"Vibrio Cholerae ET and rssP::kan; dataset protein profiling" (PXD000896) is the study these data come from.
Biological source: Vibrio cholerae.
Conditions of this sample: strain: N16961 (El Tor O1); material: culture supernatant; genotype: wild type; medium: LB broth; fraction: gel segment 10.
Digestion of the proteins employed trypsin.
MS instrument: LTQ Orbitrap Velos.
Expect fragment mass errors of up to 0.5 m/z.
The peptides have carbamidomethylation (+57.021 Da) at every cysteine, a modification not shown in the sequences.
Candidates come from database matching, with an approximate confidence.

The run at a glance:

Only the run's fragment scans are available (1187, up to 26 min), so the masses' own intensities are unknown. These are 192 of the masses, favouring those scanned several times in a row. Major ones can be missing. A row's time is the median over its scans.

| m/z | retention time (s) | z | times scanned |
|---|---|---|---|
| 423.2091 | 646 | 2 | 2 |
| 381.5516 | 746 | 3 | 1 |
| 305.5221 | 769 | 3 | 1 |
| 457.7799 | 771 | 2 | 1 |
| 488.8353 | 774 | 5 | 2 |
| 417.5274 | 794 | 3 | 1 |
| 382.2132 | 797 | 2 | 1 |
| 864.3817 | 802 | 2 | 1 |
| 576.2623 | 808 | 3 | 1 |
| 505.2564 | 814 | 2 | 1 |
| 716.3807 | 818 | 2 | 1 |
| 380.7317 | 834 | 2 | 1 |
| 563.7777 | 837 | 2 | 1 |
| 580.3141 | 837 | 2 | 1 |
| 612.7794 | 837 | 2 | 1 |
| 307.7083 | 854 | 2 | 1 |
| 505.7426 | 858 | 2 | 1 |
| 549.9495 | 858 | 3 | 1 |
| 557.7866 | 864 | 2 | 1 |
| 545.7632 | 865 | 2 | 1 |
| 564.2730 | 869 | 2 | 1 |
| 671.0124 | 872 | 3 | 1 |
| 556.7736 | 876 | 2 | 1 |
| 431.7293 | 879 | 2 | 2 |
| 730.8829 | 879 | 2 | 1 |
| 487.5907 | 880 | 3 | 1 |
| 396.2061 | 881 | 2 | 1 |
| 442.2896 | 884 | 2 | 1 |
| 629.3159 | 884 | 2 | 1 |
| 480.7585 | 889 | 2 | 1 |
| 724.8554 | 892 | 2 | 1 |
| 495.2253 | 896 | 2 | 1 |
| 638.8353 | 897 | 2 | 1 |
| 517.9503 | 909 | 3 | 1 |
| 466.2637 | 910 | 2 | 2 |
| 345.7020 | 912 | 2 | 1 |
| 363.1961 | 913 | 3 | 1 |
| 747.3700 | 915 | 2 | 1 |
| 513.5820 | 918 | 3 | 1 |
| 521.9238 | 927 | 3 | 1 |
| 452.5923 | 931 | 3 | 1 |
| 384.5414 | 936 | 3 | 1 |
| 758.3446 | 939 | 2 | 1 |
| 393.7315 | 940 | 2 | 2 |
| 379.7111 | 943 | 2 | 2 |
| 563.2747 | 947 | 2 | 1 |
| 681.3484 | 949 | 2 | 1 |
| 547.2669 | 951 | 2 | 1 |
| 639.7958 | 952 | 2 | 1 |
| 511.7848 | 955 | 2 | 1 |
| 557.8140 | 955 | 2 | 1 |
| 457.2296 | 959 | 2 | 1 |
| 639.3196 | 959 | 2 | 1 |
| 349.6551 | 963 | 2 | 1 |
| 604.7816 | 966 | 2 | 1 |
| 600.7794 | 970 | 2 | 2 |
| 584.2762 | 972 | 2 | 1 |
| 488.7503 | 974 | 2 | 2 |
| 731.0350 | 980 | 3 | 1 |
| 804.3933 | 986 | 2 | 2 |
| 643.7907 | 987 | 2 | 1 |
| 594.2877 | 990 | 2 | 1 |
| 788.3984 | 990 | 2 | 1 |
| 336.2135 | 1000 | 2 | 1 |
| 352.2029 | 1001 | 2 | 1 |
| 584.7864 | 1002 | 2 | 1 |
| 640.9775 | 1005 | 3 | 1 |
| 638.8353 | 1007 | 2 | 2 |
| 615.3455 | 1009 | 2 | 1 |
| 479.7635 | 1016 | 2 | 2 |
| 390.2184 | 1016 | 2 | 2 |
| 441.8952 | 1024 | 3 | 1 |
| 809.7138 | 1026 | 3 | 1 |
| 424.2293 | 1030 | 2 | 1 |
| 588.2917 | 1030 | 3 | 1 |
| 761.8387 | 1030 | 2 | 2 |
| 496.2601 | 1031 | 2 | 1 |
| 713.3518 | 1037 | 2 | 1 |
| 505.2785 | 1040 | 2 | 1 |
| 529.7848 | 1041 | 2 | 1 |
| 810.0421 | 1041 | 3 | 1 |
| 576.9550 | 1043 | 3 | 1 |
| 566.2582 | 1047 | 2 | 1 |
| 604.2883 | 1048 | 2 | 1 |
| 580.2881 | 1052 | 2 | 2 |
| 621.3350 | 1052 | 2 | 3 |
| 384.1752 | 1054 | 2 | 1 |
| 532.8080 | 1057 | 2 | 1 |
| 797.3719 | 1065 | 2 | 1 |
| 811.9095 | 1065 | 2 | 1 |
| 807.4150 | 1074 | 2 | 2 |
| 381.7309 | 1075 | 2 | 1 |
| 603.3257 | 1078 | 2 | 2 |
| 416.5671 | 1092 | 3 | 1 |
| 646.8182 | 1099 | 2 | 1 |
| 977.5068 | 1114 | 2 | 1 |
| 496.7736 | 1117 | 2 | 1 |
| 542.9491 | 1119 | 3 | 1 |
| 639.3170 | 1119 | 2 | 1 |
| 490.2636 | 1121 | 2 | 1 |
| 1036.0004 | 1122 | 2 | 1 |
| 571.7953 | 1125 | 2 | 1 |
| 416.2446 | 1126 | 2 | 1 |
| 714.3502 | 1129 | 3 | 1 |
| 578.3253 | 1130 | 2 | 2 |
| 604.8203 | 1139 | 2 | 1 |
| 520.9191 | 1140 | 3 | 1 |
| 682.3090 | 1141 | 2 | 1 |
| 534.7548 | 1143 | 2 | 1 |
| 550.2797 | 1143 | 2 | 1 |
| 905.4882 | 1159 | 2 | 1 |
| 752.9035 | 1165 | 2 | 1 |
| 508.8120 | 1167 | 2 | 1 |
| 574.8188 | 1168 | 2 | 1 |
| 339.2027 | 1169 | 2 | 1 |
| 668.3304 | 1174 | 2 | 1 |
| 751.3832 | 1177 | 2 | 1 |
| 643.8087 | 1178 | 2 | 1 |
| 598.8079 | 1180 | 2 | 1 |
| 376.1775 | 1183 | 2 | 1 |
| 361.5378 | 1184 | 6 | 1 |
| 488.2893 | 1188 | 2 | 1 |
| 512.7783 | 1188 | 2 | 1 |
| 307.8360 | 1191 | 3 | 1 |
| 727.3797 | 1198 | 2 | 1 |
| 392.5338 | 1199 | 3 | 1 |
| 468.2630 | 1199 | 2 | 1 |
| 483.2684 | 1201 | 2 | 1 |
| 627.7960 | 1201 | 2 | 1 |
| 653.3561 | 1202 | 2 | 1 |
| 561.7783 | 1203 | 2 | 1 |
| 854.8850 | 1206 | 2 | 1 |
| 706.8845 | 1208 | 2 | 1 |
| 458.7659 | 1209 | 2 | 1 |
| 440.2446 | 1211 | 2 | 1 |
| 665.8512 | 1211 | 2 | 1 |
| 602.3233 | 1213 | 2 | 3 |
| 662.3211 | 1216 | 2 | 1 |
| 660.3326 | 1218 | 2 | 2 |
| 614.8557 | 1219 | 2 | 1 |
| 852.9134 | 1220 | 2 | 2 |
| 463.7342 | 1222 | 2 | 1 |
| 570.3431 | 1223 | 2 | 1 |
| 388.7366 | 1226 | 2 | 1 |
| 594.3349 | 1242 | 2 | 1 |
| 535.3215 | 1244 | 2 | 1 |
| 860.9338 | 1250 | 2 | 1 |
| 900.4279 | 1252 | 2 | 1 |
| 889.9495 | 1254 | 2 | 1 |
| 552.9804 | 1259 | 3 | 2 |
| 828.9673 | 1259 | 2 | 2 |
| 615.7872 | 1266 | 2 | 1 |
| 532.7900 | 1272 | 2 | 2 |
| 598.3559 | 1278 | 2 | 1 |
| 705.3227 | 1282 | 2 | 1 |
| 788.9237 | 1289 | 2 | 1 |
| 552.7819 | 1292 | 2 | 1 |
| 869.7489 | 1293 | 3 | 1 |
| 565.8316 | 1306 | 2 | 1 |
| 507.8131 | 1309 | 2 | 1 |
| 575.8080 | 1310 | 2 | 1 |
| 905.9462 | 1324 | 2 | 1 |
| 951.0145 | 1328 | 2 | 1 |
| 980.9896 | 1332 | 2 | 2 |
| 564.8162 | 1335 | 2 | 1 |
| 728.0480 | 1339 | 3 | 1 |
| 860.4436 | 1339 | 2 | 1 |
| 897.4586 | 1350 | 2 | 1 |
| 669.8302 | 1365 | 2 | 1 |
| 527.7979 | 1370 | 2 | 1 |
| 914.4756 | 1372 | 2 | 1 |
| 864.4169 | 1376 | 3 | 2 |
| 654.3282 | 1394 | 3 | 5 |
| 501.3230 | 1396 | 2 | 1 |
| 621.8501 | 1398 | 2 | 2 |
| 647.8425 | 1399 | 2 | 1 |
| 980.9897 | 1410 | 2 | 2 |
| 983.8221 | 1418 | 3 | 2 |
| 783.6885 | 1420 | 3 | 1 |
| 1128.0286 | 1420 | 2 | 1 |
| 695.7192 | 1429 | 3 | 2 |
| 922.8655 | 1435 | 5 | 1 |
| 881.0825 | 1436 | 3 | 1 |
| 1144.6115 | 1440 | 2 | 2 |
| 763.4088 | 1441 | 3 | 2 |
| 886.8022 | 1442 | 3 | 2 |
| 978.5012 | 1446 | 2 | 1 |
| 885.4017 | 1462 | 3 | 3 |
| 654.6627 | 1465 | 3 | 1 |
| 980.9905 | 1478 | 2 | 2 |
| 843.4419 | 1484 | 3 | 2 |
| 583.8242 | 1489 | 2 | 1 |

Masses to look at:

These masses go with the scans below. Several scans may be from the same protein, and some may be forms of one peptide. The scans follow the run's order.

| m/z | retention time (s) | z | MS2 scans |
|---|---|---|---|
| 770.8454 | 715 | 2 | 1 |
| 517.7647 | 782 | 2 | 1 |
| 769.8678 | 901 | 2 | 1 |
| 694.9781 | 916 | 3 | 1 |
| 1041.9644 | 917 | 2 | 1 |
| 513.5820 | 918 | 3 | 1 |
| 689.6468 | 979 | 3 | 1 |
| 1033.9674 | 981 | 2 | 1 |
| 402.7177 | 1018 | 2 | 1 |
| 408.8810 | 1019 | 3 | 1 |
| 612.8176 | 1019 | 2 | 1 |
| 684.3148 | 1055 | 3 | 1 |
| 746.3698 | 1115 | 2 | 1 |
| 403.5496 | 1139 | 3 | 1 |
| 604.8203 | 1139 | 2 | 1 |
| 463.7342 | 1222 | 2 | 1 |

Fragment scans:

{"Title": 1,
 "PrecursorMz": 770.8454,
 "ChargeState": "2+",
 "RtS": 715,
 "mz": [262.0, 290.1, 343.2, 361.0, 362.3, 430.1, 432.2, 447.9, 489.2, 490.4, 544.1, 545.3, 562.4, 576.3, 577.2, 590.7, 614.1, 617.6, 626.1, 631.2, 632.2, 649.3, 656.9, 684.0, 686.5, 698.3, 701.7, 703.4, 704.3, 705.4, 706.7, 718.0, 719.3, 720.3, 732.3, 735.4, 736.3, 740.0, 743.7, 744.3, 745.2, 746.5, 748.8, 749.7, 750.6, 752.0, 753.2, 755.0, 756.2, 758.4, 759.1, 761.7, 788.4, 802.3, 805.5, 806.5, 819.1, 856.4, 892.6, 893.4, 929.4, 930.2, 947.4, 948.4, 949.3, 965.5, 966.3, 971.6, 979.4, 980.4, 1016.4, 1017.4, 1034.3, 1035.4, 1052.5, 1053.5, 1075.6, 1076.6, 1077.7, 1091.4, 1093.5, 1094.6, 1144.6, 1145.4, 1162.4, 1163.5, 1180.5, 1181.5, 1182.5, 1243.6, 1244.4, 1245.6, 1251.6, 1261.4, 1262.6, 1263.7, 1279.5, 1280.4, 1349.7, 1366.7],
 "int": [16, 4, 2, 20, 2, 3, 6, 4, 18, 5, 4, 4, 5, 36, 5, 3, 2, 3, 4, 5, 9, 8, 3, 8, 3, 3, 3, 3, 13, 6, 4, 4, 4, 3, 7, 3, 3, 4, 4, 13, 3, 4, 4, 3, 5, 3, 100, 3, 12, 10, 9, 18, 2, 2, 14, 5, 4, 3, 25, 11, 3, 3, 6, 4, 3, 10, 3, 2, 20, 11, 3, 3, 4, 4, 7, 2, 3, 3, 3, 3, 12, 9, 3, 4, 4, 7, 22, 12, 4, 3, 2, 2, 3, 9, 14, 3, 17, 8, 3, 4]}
Ion assignments:
a3 or y2	262.0
b3	290.1
b4	361.0
b5-H2O	430.1
y4	432.2
y5	489.2
b6-H2O	544.1
y6	576.3
y6 M+1	577.2
b7-H2O	631.2
b7-NH3	632.2
b7	649.3
y7	704.3
y7 M+1	705.4
b8-NH3	719.3
b8	736.3
p-H2O++	761.7
y8-NH3	788.4
y8	805.5
y8 M+1	806.5
y9	892.6
y9 M+1	893.4
y10	979.4
y10 M+1	980.4
b11-H2O	1034.3
b12-H2O	1091.4
y11	1093.5
y11 M+1	1094.6
y12	1180.5
y12 M+1	1181.5
y13	1251.6
b14-H2O	1261.4
b14	1279.5
b14 M+1	1280.4
Ranking: {"SSDASNSSTQSGAVSR": "99%"}

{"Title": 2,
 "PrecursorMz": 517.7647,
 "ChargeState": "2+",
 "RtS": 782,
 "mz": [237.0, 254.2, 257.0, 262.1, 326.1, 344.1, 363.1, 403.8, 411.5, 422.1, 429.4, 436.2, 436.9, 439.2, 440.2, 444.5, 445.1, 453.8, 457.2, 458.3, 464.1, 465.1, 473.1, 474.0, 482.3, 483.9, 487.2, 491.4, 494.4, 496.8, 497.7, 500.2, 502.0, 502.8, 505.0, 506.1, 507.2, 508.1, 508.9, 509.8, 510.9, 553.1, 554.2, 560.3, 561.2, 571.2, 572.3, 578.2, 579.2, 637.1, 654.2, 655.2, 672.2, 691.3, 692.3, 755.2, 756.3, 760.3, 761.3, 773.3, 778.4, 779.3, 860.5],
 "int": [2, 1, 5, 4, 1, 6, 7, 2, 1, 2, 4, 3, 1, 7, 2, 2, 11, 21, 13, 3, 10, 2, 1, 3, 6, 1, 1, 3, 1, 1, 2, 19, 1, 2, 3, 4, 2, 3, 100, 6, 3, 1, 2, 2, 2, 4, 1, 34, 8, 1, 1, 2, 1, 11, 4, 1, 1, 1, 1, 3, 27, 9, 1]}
Ion assignments:
b3	257.0
y2	262.1
b4	344.1
y3	363.1
b5-H2O	439.2
y8++	453.8
b5	457.2
b5 M+1	458.3
y4	464.1
y4 M+1	465.1
y9++	482.3
p-H2O++	508.9
y5-NH3	561.2
b6	571.2
b6 M+1	572.3
y5	578.2
y5 M+1	579.2
y6	691.3
y6 M+1	692.3
b8	773.3
y7	778.4
y7 M+1	779.3
Ranking: {"AGQSLNTTSR": "99%"}

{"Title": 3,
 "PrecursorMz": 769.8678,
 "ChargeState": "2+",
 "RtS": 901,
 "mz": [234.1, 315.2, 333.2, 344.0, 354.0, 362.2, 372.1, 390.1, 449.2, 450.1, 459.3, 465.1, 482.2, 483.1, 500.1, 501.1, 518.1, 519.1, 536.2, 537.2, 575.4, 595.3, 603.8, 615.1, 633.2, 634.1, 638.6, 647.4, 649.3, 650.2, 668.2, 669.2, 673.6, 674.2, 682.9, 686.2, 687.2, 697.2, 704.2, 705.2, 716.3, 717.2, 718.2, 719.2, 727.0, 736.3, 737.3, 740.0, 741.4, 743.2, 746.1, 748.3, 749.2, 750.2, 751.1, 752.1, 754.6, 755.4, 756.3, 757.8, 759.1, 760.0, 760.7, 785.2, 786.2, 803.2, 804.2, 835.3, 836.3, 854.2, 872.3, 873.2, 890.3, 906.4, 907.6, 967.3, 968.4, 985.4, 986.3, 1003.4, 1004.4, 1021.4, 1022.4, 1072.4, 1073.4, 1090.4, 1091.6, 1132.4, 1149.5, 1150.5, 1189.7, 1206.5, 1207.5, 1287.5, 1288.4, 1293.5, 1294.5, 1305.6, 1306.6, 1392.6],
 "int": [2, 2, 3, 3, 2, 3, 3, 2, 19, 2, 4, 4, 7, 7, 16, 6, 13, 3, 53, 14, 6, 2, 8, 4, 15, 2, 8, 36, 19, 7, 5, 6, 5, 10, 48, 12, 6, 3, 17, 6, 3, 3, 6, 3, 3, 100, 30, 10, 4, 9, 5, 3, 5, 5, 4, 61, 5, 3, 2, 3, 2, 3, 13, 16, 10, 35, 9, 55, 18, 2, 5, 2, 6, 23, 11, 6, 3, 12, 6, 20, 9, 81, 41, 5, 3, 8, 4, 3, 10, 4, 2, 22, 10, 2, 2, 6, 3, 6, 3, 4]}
Ion assignments:
y2	234.1
b4-H2O	315.2
b4	333.2
y3	362.2
b5-H2O	372.1
b5	390.1
y4	449.2
y4 M+1	450.1
b6-H2O	500.1
b6	518.1
y5	536.2
y5 M+1	537.2
b7-H2O	615.1
b7	633.2
b7 M+1	634.1
y13++	647.4
y6	649.3
y6 M+1	650.2
y14++	682.9
b8-H2O	686.2
b8	704.2
b8 M+1	705.2
y7	736.3
y7 M+1	737.3
p-H2O++	760.7
b9-H2O	785.2
b9-H2O M+1	786.2
b9	803.2
b9 M+1	804.2
y8	835.3
y8 M+1	836.3
b10-H2O	872.3
b10	890.3
y9	906.4
b11-H2O	985.4
b11	1003.4
y10	1021.4
y10 M+1	1022.4
b12-H2O	1072.4
b12	1090.4
b12 M+1	1091.6
y11-NH3	1132.4
y11	1149.5
y11 M+1	1150.5
y12	1206.5
y12 M+1	1207.5
b14-H2O	1287.5
y13	1293.5
y13 M+1	1294.5
b14	1305.6
b14 M+1	1306.6
b15	1392.6
Ranking: {"SSASGQDAVSLSSQSK": "99%"}

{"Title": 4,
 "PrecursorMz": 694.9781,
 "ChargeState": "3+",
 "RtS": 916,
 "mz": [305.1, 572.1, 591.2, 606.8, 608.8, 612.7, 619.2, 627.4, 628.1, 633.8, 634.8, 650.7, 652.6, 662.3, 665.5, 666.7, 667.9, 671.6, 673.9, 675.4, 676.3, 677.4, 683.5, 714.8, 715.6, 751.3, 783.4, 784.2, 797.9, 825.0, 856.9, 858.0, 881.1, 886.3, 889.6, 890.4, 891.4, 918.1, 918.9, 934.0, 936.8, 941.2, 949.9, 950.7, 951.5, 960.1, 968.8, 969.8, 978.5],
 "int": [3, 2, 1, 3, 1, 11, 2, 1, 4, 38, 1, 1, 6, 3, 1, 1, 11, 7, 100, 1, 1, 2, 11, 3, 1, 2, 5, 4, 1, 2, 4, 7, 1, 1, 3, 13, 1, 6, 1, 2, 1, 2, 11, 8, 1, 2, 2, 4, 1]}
Ion assignments:
y3	305.1
y11++	606.8
y17+++	633.8
y12-H2O++	662.3
y13++	714.8
y7	751.3
y14++	783.4
y15++	856.9
b16++ or y8-NH3	890.4
y17++	949.9
Ranking: {"AIGEM[Oxidation]HSEM[Oxidation]ASRPSFDSAK": "99%"}

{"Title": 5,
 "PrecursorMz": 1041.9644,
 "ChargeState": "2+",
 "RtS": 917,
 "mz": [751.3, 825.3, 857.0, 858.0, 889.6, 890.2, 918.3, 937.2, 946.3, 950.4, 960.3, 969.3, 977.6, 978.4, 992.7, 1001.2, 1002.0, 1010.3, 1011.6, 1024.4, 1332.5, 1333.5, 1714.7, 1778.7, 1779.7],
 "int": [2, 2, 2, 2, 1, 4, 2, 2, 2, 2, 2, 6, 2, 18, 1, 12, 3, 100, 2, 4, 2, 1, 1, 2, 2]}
Ion assignments:
y7	751.3
b18++	969.3
y9-NH3	977.6
b12	1332.5
b12 M+1	1333.5
b16	1778.7
b16 M+1	1779.7
Ranking: {"AIGEM[Oxidation]HSEM[Oxidation]ASRPSFDSAK": "90%"}

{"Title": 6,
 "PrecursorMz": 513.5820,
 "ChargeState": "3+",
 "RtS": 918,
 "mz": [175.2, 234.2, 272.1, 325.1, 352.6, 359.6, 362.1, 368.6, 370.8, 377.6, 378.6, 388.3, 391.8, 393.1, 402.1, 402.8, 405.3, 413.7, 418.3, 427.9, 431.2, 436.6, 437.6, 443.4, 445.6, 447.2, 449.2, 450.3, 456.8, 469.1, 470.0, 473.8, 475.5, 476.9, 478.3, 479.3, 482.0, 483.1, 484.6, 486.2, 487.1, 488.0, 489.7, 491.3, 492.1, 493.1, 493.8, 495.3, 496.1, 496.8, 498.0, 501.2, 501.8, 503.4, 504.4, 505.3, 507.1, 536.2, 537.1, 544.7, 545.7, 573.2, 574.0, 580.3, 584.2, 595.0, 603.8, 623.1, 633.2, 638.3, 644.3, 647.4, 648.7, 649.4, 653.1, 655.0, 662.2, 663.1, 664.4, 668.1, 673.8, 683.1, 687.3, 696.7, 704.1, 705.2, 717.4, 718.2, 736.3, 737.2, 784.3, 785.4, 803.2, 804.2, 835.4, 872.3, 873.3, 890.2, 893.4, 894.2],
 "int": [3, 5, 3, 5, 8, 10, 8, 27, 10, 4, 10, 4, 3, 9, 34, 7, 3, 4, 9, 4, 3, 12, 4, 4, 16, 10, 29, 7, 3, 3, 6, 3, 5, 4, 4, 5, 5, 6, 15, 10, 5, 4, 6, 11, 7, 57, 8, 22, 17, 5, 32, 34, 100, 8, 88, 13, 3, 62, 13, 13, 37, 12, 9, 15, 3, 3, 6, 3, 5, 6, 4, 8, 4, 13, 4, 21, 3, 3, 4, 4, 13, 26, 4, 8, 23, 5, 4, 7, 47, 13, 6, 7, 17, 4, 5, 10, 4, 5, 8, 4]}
The same neutral mass as scan 3, in a different charge state and at about the same time. Recurring here: scan 3's y2, y3, y4, y5, y6, y7, y8 and y14++.
Ion assignments:
y2	234.2
b8++	352.6
y3	362.1
y7++	368.6
b9-H2O++	393.1
b9++	402.1
y8++	418.3
y4-H2O	431.2
b10-H2O++	436.6
b10++	445.6
y4	449.2
y4 M+1	450.3
b11-H2O++	493.1
y5	536.2
y5 M+1	537.1
b12++	545.7
b13-H2O++	580.3
b7	633.2
y6	649.4
y14++	683.1
b15++	696.7
b8	704.1
b8 M+1	705.2
y7	736.3
y7 M+1	737.2
b9	803.2
b9 M+1	804.2
y8	835.4
b10-H2O	872.3
b10	890.2
Ranking: {"SSASGQDAVSLSSQSK": "99%"}

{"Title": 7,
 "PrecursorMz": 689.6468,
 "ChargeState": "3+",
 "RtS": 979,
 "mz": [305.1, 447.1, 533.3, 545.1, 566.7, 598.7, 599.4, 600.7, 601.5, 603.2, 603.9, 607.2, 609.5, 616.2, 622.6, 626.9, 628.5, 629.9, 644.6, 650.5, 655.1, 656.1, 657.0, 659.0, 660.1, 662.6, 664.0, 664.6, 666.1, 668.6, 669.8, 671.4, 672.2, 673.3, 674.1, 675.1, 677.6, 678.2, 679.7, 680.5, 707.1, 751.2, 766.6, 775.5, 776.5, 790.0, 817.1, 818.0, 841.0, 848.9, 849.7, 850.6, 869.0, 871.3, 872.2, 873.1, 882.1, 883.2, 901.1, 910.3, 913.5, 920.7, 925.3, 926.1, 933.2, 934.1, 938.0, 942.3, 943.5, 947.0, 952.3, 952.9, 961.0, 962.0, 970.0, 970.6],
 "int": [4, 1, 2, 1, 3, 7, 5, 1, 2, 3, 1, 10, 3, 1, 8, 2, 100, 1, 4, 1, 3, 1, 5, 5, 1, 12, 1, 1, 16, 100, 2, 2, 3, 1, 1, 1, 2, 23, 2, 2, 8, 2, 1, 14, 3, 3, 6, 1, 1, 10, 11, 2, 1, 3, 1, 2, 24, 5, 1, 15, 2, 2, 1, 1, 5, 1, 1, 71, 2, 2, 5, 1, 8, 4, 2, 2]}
Relative to scan 4, the neutral mass is about 15.99 Da lighter. The peaks in common include scan 4's y3. Moved by the same mass, divided by the ion's charge: that scan's y14++ to 775.5, y15++ to 848.9, y17++ to 942.3, y17+++ to 628.5.
Ion assignments:
y3	305.1
y17+++	628.5
b12++	659.0
y18+++	666.1
y14++	775.5
y15++	848.9
b8	871.3
b8 M+1	872.2
b16++	882.1
y16++	913.5
y17++	942.3
b18++	961.0
Ranking: {"AIGEM[Oxidation]HSEMASRPSFDSAK": "98%"}

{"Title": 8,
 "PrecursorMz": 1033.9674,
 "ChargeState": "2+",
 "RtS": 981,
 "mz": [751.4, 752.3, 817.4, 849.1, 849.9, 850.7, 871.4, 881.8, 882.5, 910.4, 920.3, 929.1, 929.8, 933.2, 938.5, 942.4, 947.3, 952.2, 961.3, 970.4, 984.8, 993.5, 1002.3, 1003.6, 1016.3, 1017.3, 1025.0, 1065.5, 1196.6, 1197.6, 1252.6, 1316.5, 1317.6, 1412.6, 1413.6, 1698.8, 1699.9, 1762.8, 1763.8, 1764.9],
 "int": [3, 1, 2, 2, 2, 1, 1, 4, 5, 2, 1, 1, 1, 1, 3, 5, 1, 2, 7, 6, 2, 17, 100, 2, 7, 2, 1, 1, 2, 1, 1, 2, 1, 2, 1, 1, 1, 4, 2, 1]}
Compared with scan 5, the neutral mass is about 15.99 Da lighter. The peaks in common include that scan's y7. Moved by the same mass: that scan's b12 to 1316.5, b16 to 1762.8.
Ion assignments:
y7	751.4
y7 M+1	752.3
y15++	849.1
b16++	881.8
b9	1002.3
b12	1316.5
b12 M+1	1317.6
b16	1762.8
b16 M+1	1763.8
Ranking: {"AIGEM[Oxidation]HSEMASRPSFDSAK": "90%"}

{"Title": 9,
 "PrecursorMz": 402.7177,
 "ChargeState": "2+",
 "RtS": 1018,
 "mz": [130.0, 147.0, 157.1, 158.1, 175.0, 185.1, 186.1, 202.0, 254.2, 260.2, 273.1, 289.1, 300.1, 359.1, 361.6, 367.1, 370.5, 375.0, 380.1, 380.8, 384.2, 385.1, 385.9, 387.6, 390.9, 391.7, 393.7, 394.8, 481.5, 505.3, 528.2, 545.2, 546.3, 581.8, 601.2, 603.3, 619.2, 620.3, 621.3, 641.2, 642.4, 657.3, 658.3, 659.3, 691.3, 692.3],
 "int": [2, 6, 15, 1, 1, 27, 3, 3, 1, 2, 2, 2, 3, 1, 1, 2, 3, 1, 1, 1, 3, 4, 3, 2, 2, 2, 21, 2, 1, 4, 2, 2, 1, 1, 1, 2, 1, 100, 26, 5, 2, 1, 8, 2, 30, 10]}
Ion assignments:
y1	147.0
a2	157.1
b2	185.1
y2	260.2
b3	300.1
p-H2O++	393.7
y4	505.3
b5	545.2
b5 M+1	546.3
y5	620.3
y5 M+1	621.3
b6-NH3	641.2
b6-NH3 M+1	642.4
b6	658.3
b6 M+1	659.3
y6	691.3
y6 M+1	692.3
Ranking: {"LADNMIK": "95%"}

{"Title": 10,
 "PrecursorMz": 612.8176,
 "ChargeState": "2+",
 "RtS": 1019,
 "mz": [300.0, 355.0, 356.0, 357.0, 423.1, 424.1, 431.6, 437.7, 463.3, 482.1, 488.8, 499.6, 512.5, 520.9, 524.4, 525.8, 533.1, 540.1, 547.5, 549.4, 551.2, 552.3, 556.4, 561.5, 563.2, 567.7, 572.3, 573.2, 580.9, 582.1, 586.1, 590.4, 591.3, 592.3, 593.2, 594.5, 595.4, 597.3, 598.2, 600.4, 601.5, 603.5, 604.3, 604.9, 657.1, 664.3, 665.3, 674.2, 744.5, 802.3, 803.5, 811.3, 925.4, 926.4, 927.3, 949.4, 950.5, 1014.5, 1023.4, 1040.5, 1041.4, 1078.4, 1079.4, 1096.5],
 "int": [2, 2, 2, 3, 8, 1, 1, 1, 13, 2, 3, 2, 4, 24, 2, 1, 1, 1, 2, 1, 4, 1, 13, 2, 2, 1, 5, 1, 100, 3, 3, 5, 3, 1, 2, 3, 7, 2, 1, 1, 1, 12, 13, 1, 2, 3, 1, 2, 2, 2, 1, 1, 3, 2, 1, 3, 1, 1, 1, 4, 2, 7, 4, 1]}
Compared with scan 9, this peptide measures about 420.20 Da heavier. Shifted by that mass: that scan's b6 to 1078.4 (b9 here), y4 to 925.4 (y7 here), y5 to 1040.5 (y8 here).
Ion assignments:
y3	423.1
y3 M+1	424.1
y7++	463.3
y8++	520.9
y4	551.2
y4 M+1	552.3
y9++	556.4
p-H2O++	603.5
b6-NH3	657.1
y5	664.3
y5 M+1	665.3
b6	674.2
y7	925.4
y7 M+1	926.4
b8	949.4
b8 M+1	950.5
y8	1040.5
y8 M+1	1041.4
b9	1078.4
b9 M+1	1079.4
Ranking: {"LADNM[Oxidation]IKFEK": "99%"}

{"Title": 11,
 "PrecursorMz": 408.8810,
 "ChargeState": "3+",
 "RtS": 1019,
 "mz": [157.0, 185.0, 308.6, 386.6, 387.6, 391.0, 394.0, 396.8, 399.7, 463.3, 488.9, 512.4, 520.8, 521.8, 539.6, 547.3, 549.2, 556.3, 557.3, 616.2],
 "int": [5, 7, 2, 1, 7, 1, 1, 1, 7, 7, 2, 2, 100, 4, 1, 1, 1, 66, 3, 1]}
Same neutral mass as scan 10, at another charge and at about the same time. The peaks in common include that scan's y7++, y8++ and y9++.
Ion assignments:
a2	157.0
b2	185.0
y7++	463.3
y8++	520.8
y9++	556.3
Ranking: {"LADNM[Oxidation]IKFEK": "90%"}

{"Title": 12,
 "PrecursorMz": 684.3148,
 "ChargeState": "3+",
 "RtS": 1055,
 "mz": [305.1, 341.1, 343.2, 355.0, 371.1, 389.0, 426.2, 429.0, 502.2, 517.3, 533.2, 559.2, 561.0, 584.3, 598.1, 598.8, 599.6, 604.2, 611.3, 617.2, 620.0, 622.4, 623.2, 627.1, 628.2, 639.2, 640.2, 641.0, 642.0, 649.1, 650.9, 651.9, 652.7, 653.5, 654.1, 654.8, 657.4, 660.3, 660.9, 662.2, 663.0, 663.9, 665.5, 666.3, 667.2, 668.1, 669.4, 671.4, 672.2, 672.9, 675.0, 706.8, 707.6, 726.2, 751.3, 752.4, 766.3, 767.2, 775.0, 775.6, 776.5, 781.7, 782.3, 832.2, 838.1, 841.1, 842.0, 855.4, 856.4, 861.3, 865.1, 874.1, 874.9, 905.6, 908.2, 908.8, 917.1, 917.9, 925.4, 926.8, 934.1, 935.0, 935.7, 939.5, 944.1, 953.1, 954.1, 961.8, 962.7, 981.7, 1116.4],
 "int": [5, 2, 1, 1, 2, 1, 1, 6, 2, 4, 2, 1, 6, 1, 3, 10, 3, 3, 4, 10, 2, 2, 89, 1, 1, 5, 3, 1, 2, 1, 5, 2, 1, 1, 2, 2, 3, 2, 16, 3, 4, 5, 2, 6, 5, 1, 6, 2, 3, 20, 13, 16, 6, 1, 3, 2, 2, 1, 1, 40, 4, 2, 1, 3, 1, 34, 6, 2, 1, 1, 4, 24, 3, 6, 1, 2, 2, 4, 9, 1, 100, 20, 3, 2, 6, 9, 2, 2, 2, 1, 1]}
Relative to scan 7, the neutral mass is about 16.00 Da lighter. Shared peaks include that scan's y3 and y14++. Moved by the same mass, divided by the ion's charge: that scan's b12++ to 650.9, b16++ to 874.1, b18++ to 953.1, y15++ to 841.1, y16++ to 905.6.
Ion assignments:
y3	305.1
b4	371.1
y11++	598.8
y17-H2O+++	617.2
y17+++	623.2
b6	639.2
b12++	650.9
y18+++	660.9
y13++	706.8
y7	751.3
y7 M+1	752.4
y14++	775.6
y15++	841.1
b16++	874.1
y16++	905.6
y17-NH3++ or y17-H2O++	925.4
y17++	934.1
b18++	953.1
Ranking: {"AIGEMHSEMASRPSFDSAK": "99%"}

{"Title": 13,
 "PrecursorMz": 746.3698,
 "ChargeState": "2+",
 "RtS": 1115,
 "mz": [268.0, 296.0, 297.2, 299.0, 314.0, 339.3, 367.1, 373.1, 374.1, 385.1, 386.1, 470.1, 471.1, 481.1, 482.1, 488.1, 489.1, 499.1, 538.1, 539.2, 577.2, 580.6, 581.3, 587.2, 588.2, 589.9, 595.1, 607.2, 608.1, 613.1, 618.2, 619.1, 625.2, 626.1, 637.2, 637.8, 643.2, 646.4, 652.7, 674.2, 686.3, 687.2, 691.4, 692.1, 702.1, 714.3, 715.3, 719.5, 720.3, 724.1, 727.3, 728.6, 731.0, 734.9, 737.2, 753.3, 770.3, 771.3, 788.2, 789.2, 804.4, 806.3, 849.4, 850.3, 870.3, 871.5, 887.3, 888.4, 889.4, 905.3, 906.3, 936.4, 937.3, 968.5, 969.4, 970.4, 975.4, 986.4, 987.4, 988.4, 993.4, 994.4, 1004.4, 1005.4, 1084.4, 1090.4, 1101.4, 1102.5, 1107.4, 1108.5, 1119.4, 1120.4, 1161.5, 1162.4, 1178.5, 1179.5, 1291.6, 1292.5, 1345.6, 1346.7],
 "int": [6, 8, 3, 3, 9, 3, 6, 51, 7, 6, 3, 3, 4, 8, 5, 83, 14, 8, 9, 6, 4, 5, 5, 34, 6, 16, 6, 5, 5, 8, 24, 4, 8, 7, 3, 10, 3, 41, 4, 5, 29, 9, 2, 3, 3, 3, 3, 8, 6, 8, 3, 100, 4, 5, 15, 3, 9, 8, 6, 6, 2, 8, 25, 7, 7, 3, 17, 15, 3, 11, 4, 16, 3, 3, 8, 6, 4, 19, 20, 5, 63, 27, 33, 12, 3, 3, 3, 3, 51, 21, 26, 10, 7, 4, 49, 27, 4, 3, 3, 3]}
Ion assignments:
b3-H2O	296.0
b3	314.0
b4-H2O	367.1
y3	373.1
y3 M+1	374.1
b4	385.1
y4-H2O	470.1
b5-H2O	481.1
y4	488.1
y4 M+1	489.1
b5	499.1
b6-H2O	538.1
y5	587.2
y5 M+1	588.2
y11++	589.9
b7-H2O	625.2
b7	643.2
y12++	646.4
y6	686.3
y6 M+1	687.2
p-H2O++	737.2
b8-H2O	788.2
b8	806.3
y7	849.4
y7 M+1	850.3
b9-H2O	887.3
b9	905.3
b9 M+1	906.3
y8	936.4
y8 M+1	937.3
y9-H2O	975.4
b10-H2O	986.4
b10-NH3	987.4
b10-NH3 M+1	988.4
y9	993.4
y9 M+1	994.4
b10	1004.4
b10 M+1	1005.4
y10-NH3	1090.4
b11-H2O	1101.4
b11-NH3	1102.5
y10	1107.4
y10 M+1	1108.5
b11	1119.4
b11 M+1	1120.4
y11-NH3	1161.5
y11-NH3 M+1	1162.4
y11	1178.5
y11 M+1	1179.5
y12	1291.6
y12 M+1	1292.5
Ranking: {"EAIANGSYVVDPEK": "99%"}

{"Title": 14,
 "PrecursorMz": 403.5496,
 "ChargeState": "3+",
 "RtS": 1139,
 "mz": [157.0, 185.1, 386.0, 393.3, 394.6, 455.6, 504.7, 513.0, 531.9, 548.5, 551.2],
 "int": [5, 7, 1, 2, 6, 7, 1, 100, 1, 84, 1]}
Relative to scan 10, the neutral mass is about 15.99 Da lighter. Moved by the same mass, divided by the ion's charge: that scan's y7++ to 455.6, y8++ to 513.0, y9++ to 548.5.
Ion assignments:
a2	157.0
b2	185.1
y7++	455.6
y8++	513.0
y9++	548.5
Ranking: {"LADNMIKFEK": "99%"}

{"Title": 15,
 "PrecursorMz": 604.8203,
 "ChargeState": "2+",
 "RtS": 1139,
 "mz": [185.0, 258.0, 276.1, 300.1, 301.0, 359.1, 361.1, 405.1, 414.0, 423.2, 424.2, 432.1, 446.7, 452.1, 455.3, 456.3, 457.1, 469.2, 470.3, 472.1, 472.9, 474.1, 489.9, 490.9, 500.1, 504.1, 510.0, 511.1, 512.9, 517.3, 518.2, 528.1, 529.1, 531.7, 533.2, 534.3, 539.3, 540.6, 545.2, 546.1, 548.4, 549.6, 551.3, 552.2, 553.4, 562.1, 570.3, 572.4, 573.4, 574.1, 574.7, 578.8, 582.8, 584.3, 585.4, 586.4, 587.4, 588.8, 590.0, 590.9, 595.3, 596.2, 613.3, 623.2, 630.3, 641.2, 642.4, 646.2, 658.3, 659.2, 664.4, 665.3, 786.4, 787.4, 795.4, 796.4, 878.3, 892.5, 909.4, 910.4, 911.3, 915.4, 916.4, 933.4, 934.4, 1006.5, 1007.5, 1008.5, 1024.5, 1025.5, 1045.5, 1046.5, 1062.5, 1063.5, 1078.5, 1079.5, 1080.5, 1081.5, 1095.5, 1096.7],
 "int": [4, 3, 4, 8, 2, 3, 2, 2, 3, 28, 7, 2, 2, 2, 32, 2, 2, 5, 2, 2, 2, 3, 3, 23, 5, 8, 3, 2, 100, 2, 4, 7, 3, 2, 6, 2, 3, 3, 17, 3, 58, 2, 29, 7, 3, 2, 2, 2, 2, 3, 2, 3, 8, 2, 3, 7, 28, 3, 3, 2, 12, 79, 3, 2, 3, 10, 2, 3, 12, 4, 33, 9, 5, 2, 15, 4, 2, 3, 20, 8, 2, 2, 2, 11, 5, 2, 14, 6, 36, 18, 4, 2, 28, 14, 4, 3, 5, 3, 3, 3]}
The same neutral mass as scan 14, at another charge and at about the same time. Recurring here: that scan's b2, y7++, y8++ and y9++.
Ion assignments:
b2	185.0
y2	276.1
b3	300.1
y3	423.2
y3 M+1	424.2
y7++	455.3
y8++	512.9
b5	545.2
b5 M+1	546.1
y9++	548.4
y4	551.3
y4 M+1	552.2
p-H2O++	596.2
a6	630.3
b6-NH3	641.2
b6-NH3 M+1	642.4
b6	658.3
b6 M+1	659.2
y5	664.4
y5 M+1	665.3
b7	786.4
b7 M+1	787.4
y6	795.4
y6 M+1	796.4
y7-NH3	892.5
y7	909.4
y7 M+1	910.4
b8-H2O	915.4
b8-NH3	916.4
b8	933.4
b8 M+1	934.4
y8-H2O	1006.5
y8-NH3	1007.5
y8-NH3 M+1	1008.5
y8	1024.5
y8 M+1	1025.5
b9-NH3	1045.5
b9-NH3 M+1	1046.5
b9	1062.5
b9 M+1	1063.5
y9-NH3	1078.5
y9-NH3 M+1	1079.5
y9	1095.5
y9 M+1	1096.7
Ranking: {"LADNMIKFEK": "99%"}

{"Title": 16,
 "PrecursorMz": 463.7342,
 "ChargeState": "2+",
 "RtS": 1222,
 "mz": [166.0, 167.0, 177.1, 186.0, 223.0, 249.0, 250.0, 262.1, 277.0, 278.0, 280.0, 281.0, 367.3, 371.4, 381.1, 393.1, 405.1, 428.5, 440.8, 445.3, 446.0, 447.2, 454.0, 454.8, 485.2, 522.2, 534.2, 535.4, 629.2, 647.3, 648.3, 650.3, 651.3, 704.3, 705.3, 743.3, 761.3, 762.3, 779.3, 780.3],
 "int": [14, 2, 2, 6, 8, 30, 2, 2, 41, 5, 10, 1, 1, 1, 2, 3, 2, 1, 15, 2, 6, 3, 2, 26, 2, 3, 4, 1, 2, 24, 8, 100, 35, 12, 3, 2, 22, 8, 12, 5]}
Ion assignments:
y1	166.0
y2	223.0
a2	249.0
b2	277.0
y3	280.0
y4	393.1
p-H2O++	454.8
y5	522.2
b4	534.2
b4 M+1	535.4
b5	647.3
b5 M+1	648.3
y6	650.3
y6 M+1	651.3
b6	704.3
b6 M+1	705.3
b7	761.3
y7	779.3
y7 M+1	780.3
Ranking: {"FEKELGGF": "99%"}

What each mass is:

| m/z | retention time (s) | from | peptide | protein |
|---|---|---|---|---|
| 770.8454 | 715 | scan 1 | SSDASNSSTQSGAVSR | Negative regulator of flagellin synthesis (Q9KQ03) |
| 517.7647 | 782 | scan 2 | AGQSLNTTSR | Negative regulator of flagellin synthesis (Q9KQ03) |
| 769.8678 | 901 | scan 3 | SSASGQDAVSLSSQSK | Negative regulator of flagellin synthesis (Q9KQ03) |
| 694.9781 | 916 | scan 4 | AIGEM[Oxidation]HSEM[Oxidation]ASRPSFDSAK | Negative regulator of flagellin synthesis (Q9KQ03) |
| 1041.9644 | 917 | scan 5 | AIGEM[Oxidation]HSEM[Oxidation]ASRPSFDSAK | Negative regulator of flagellin synthesis (Q9KQ03) |
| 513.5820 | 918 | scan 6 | SSASGQDAVSLSSQSK | Negative regulator of flagellin synthesis (Q9KQ03) |
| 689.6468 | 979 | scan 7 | AIGEM[Oxidation]HSEMASRPSFDSAK | Negative regulator of flagellin synthesis (Q9KQ03) |
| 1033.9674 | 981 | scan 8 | AIGEM[Oxidation]HSEMASRPSFDSAK | Negative regulator of flagellin synthesis (Q9KQ03) |
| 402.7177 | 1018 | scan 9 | LADNMIK | Negative regulator of flagellin synthesis (Q9KQ03) |
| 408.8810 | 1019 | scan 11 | LADNM[Oxidation]IKFEK | Negative regulator of flagellin synthesis (Q9KQ03) |
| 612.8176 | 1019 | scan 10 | LADNM[Oxidation]IKFEK | Negative regulator of flagellin synthesis (Q9KQ03) |
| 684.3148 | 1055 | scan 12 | AIGEMHSEMASRPSFDSAK | Negative regulator of flagellin synthesis (Q9KQ03) |
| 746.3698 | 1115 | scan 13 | EAIANGSYVVDPEK | Negative regulator of flagellin synthesis (Q9KQ03) |
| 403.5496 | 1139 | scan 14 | LADNMIKFEK | Negative regulator of flagellin synthesis (Q9KQ03) |
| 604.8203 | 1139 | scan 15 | LADNMIKFEK | Negative regulator of flagellin synthesis (Q9KQ03) |
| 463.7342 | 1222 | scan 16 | FEKELGGF | Negative regulator of flagellin synthesis (Q9KQ03) |

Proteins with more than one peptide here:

- Scans 1, 2, 3, 4, 5, 6, 7, 8, 9, 10, 11, 12, 13, 14, 15 and 16: 8 peptides of Negative regulator of flagellin synthesis (VC_2204, Q9KQ03). These scans cover residues 9-18, 23-73 and 79-107 of its 107 residues.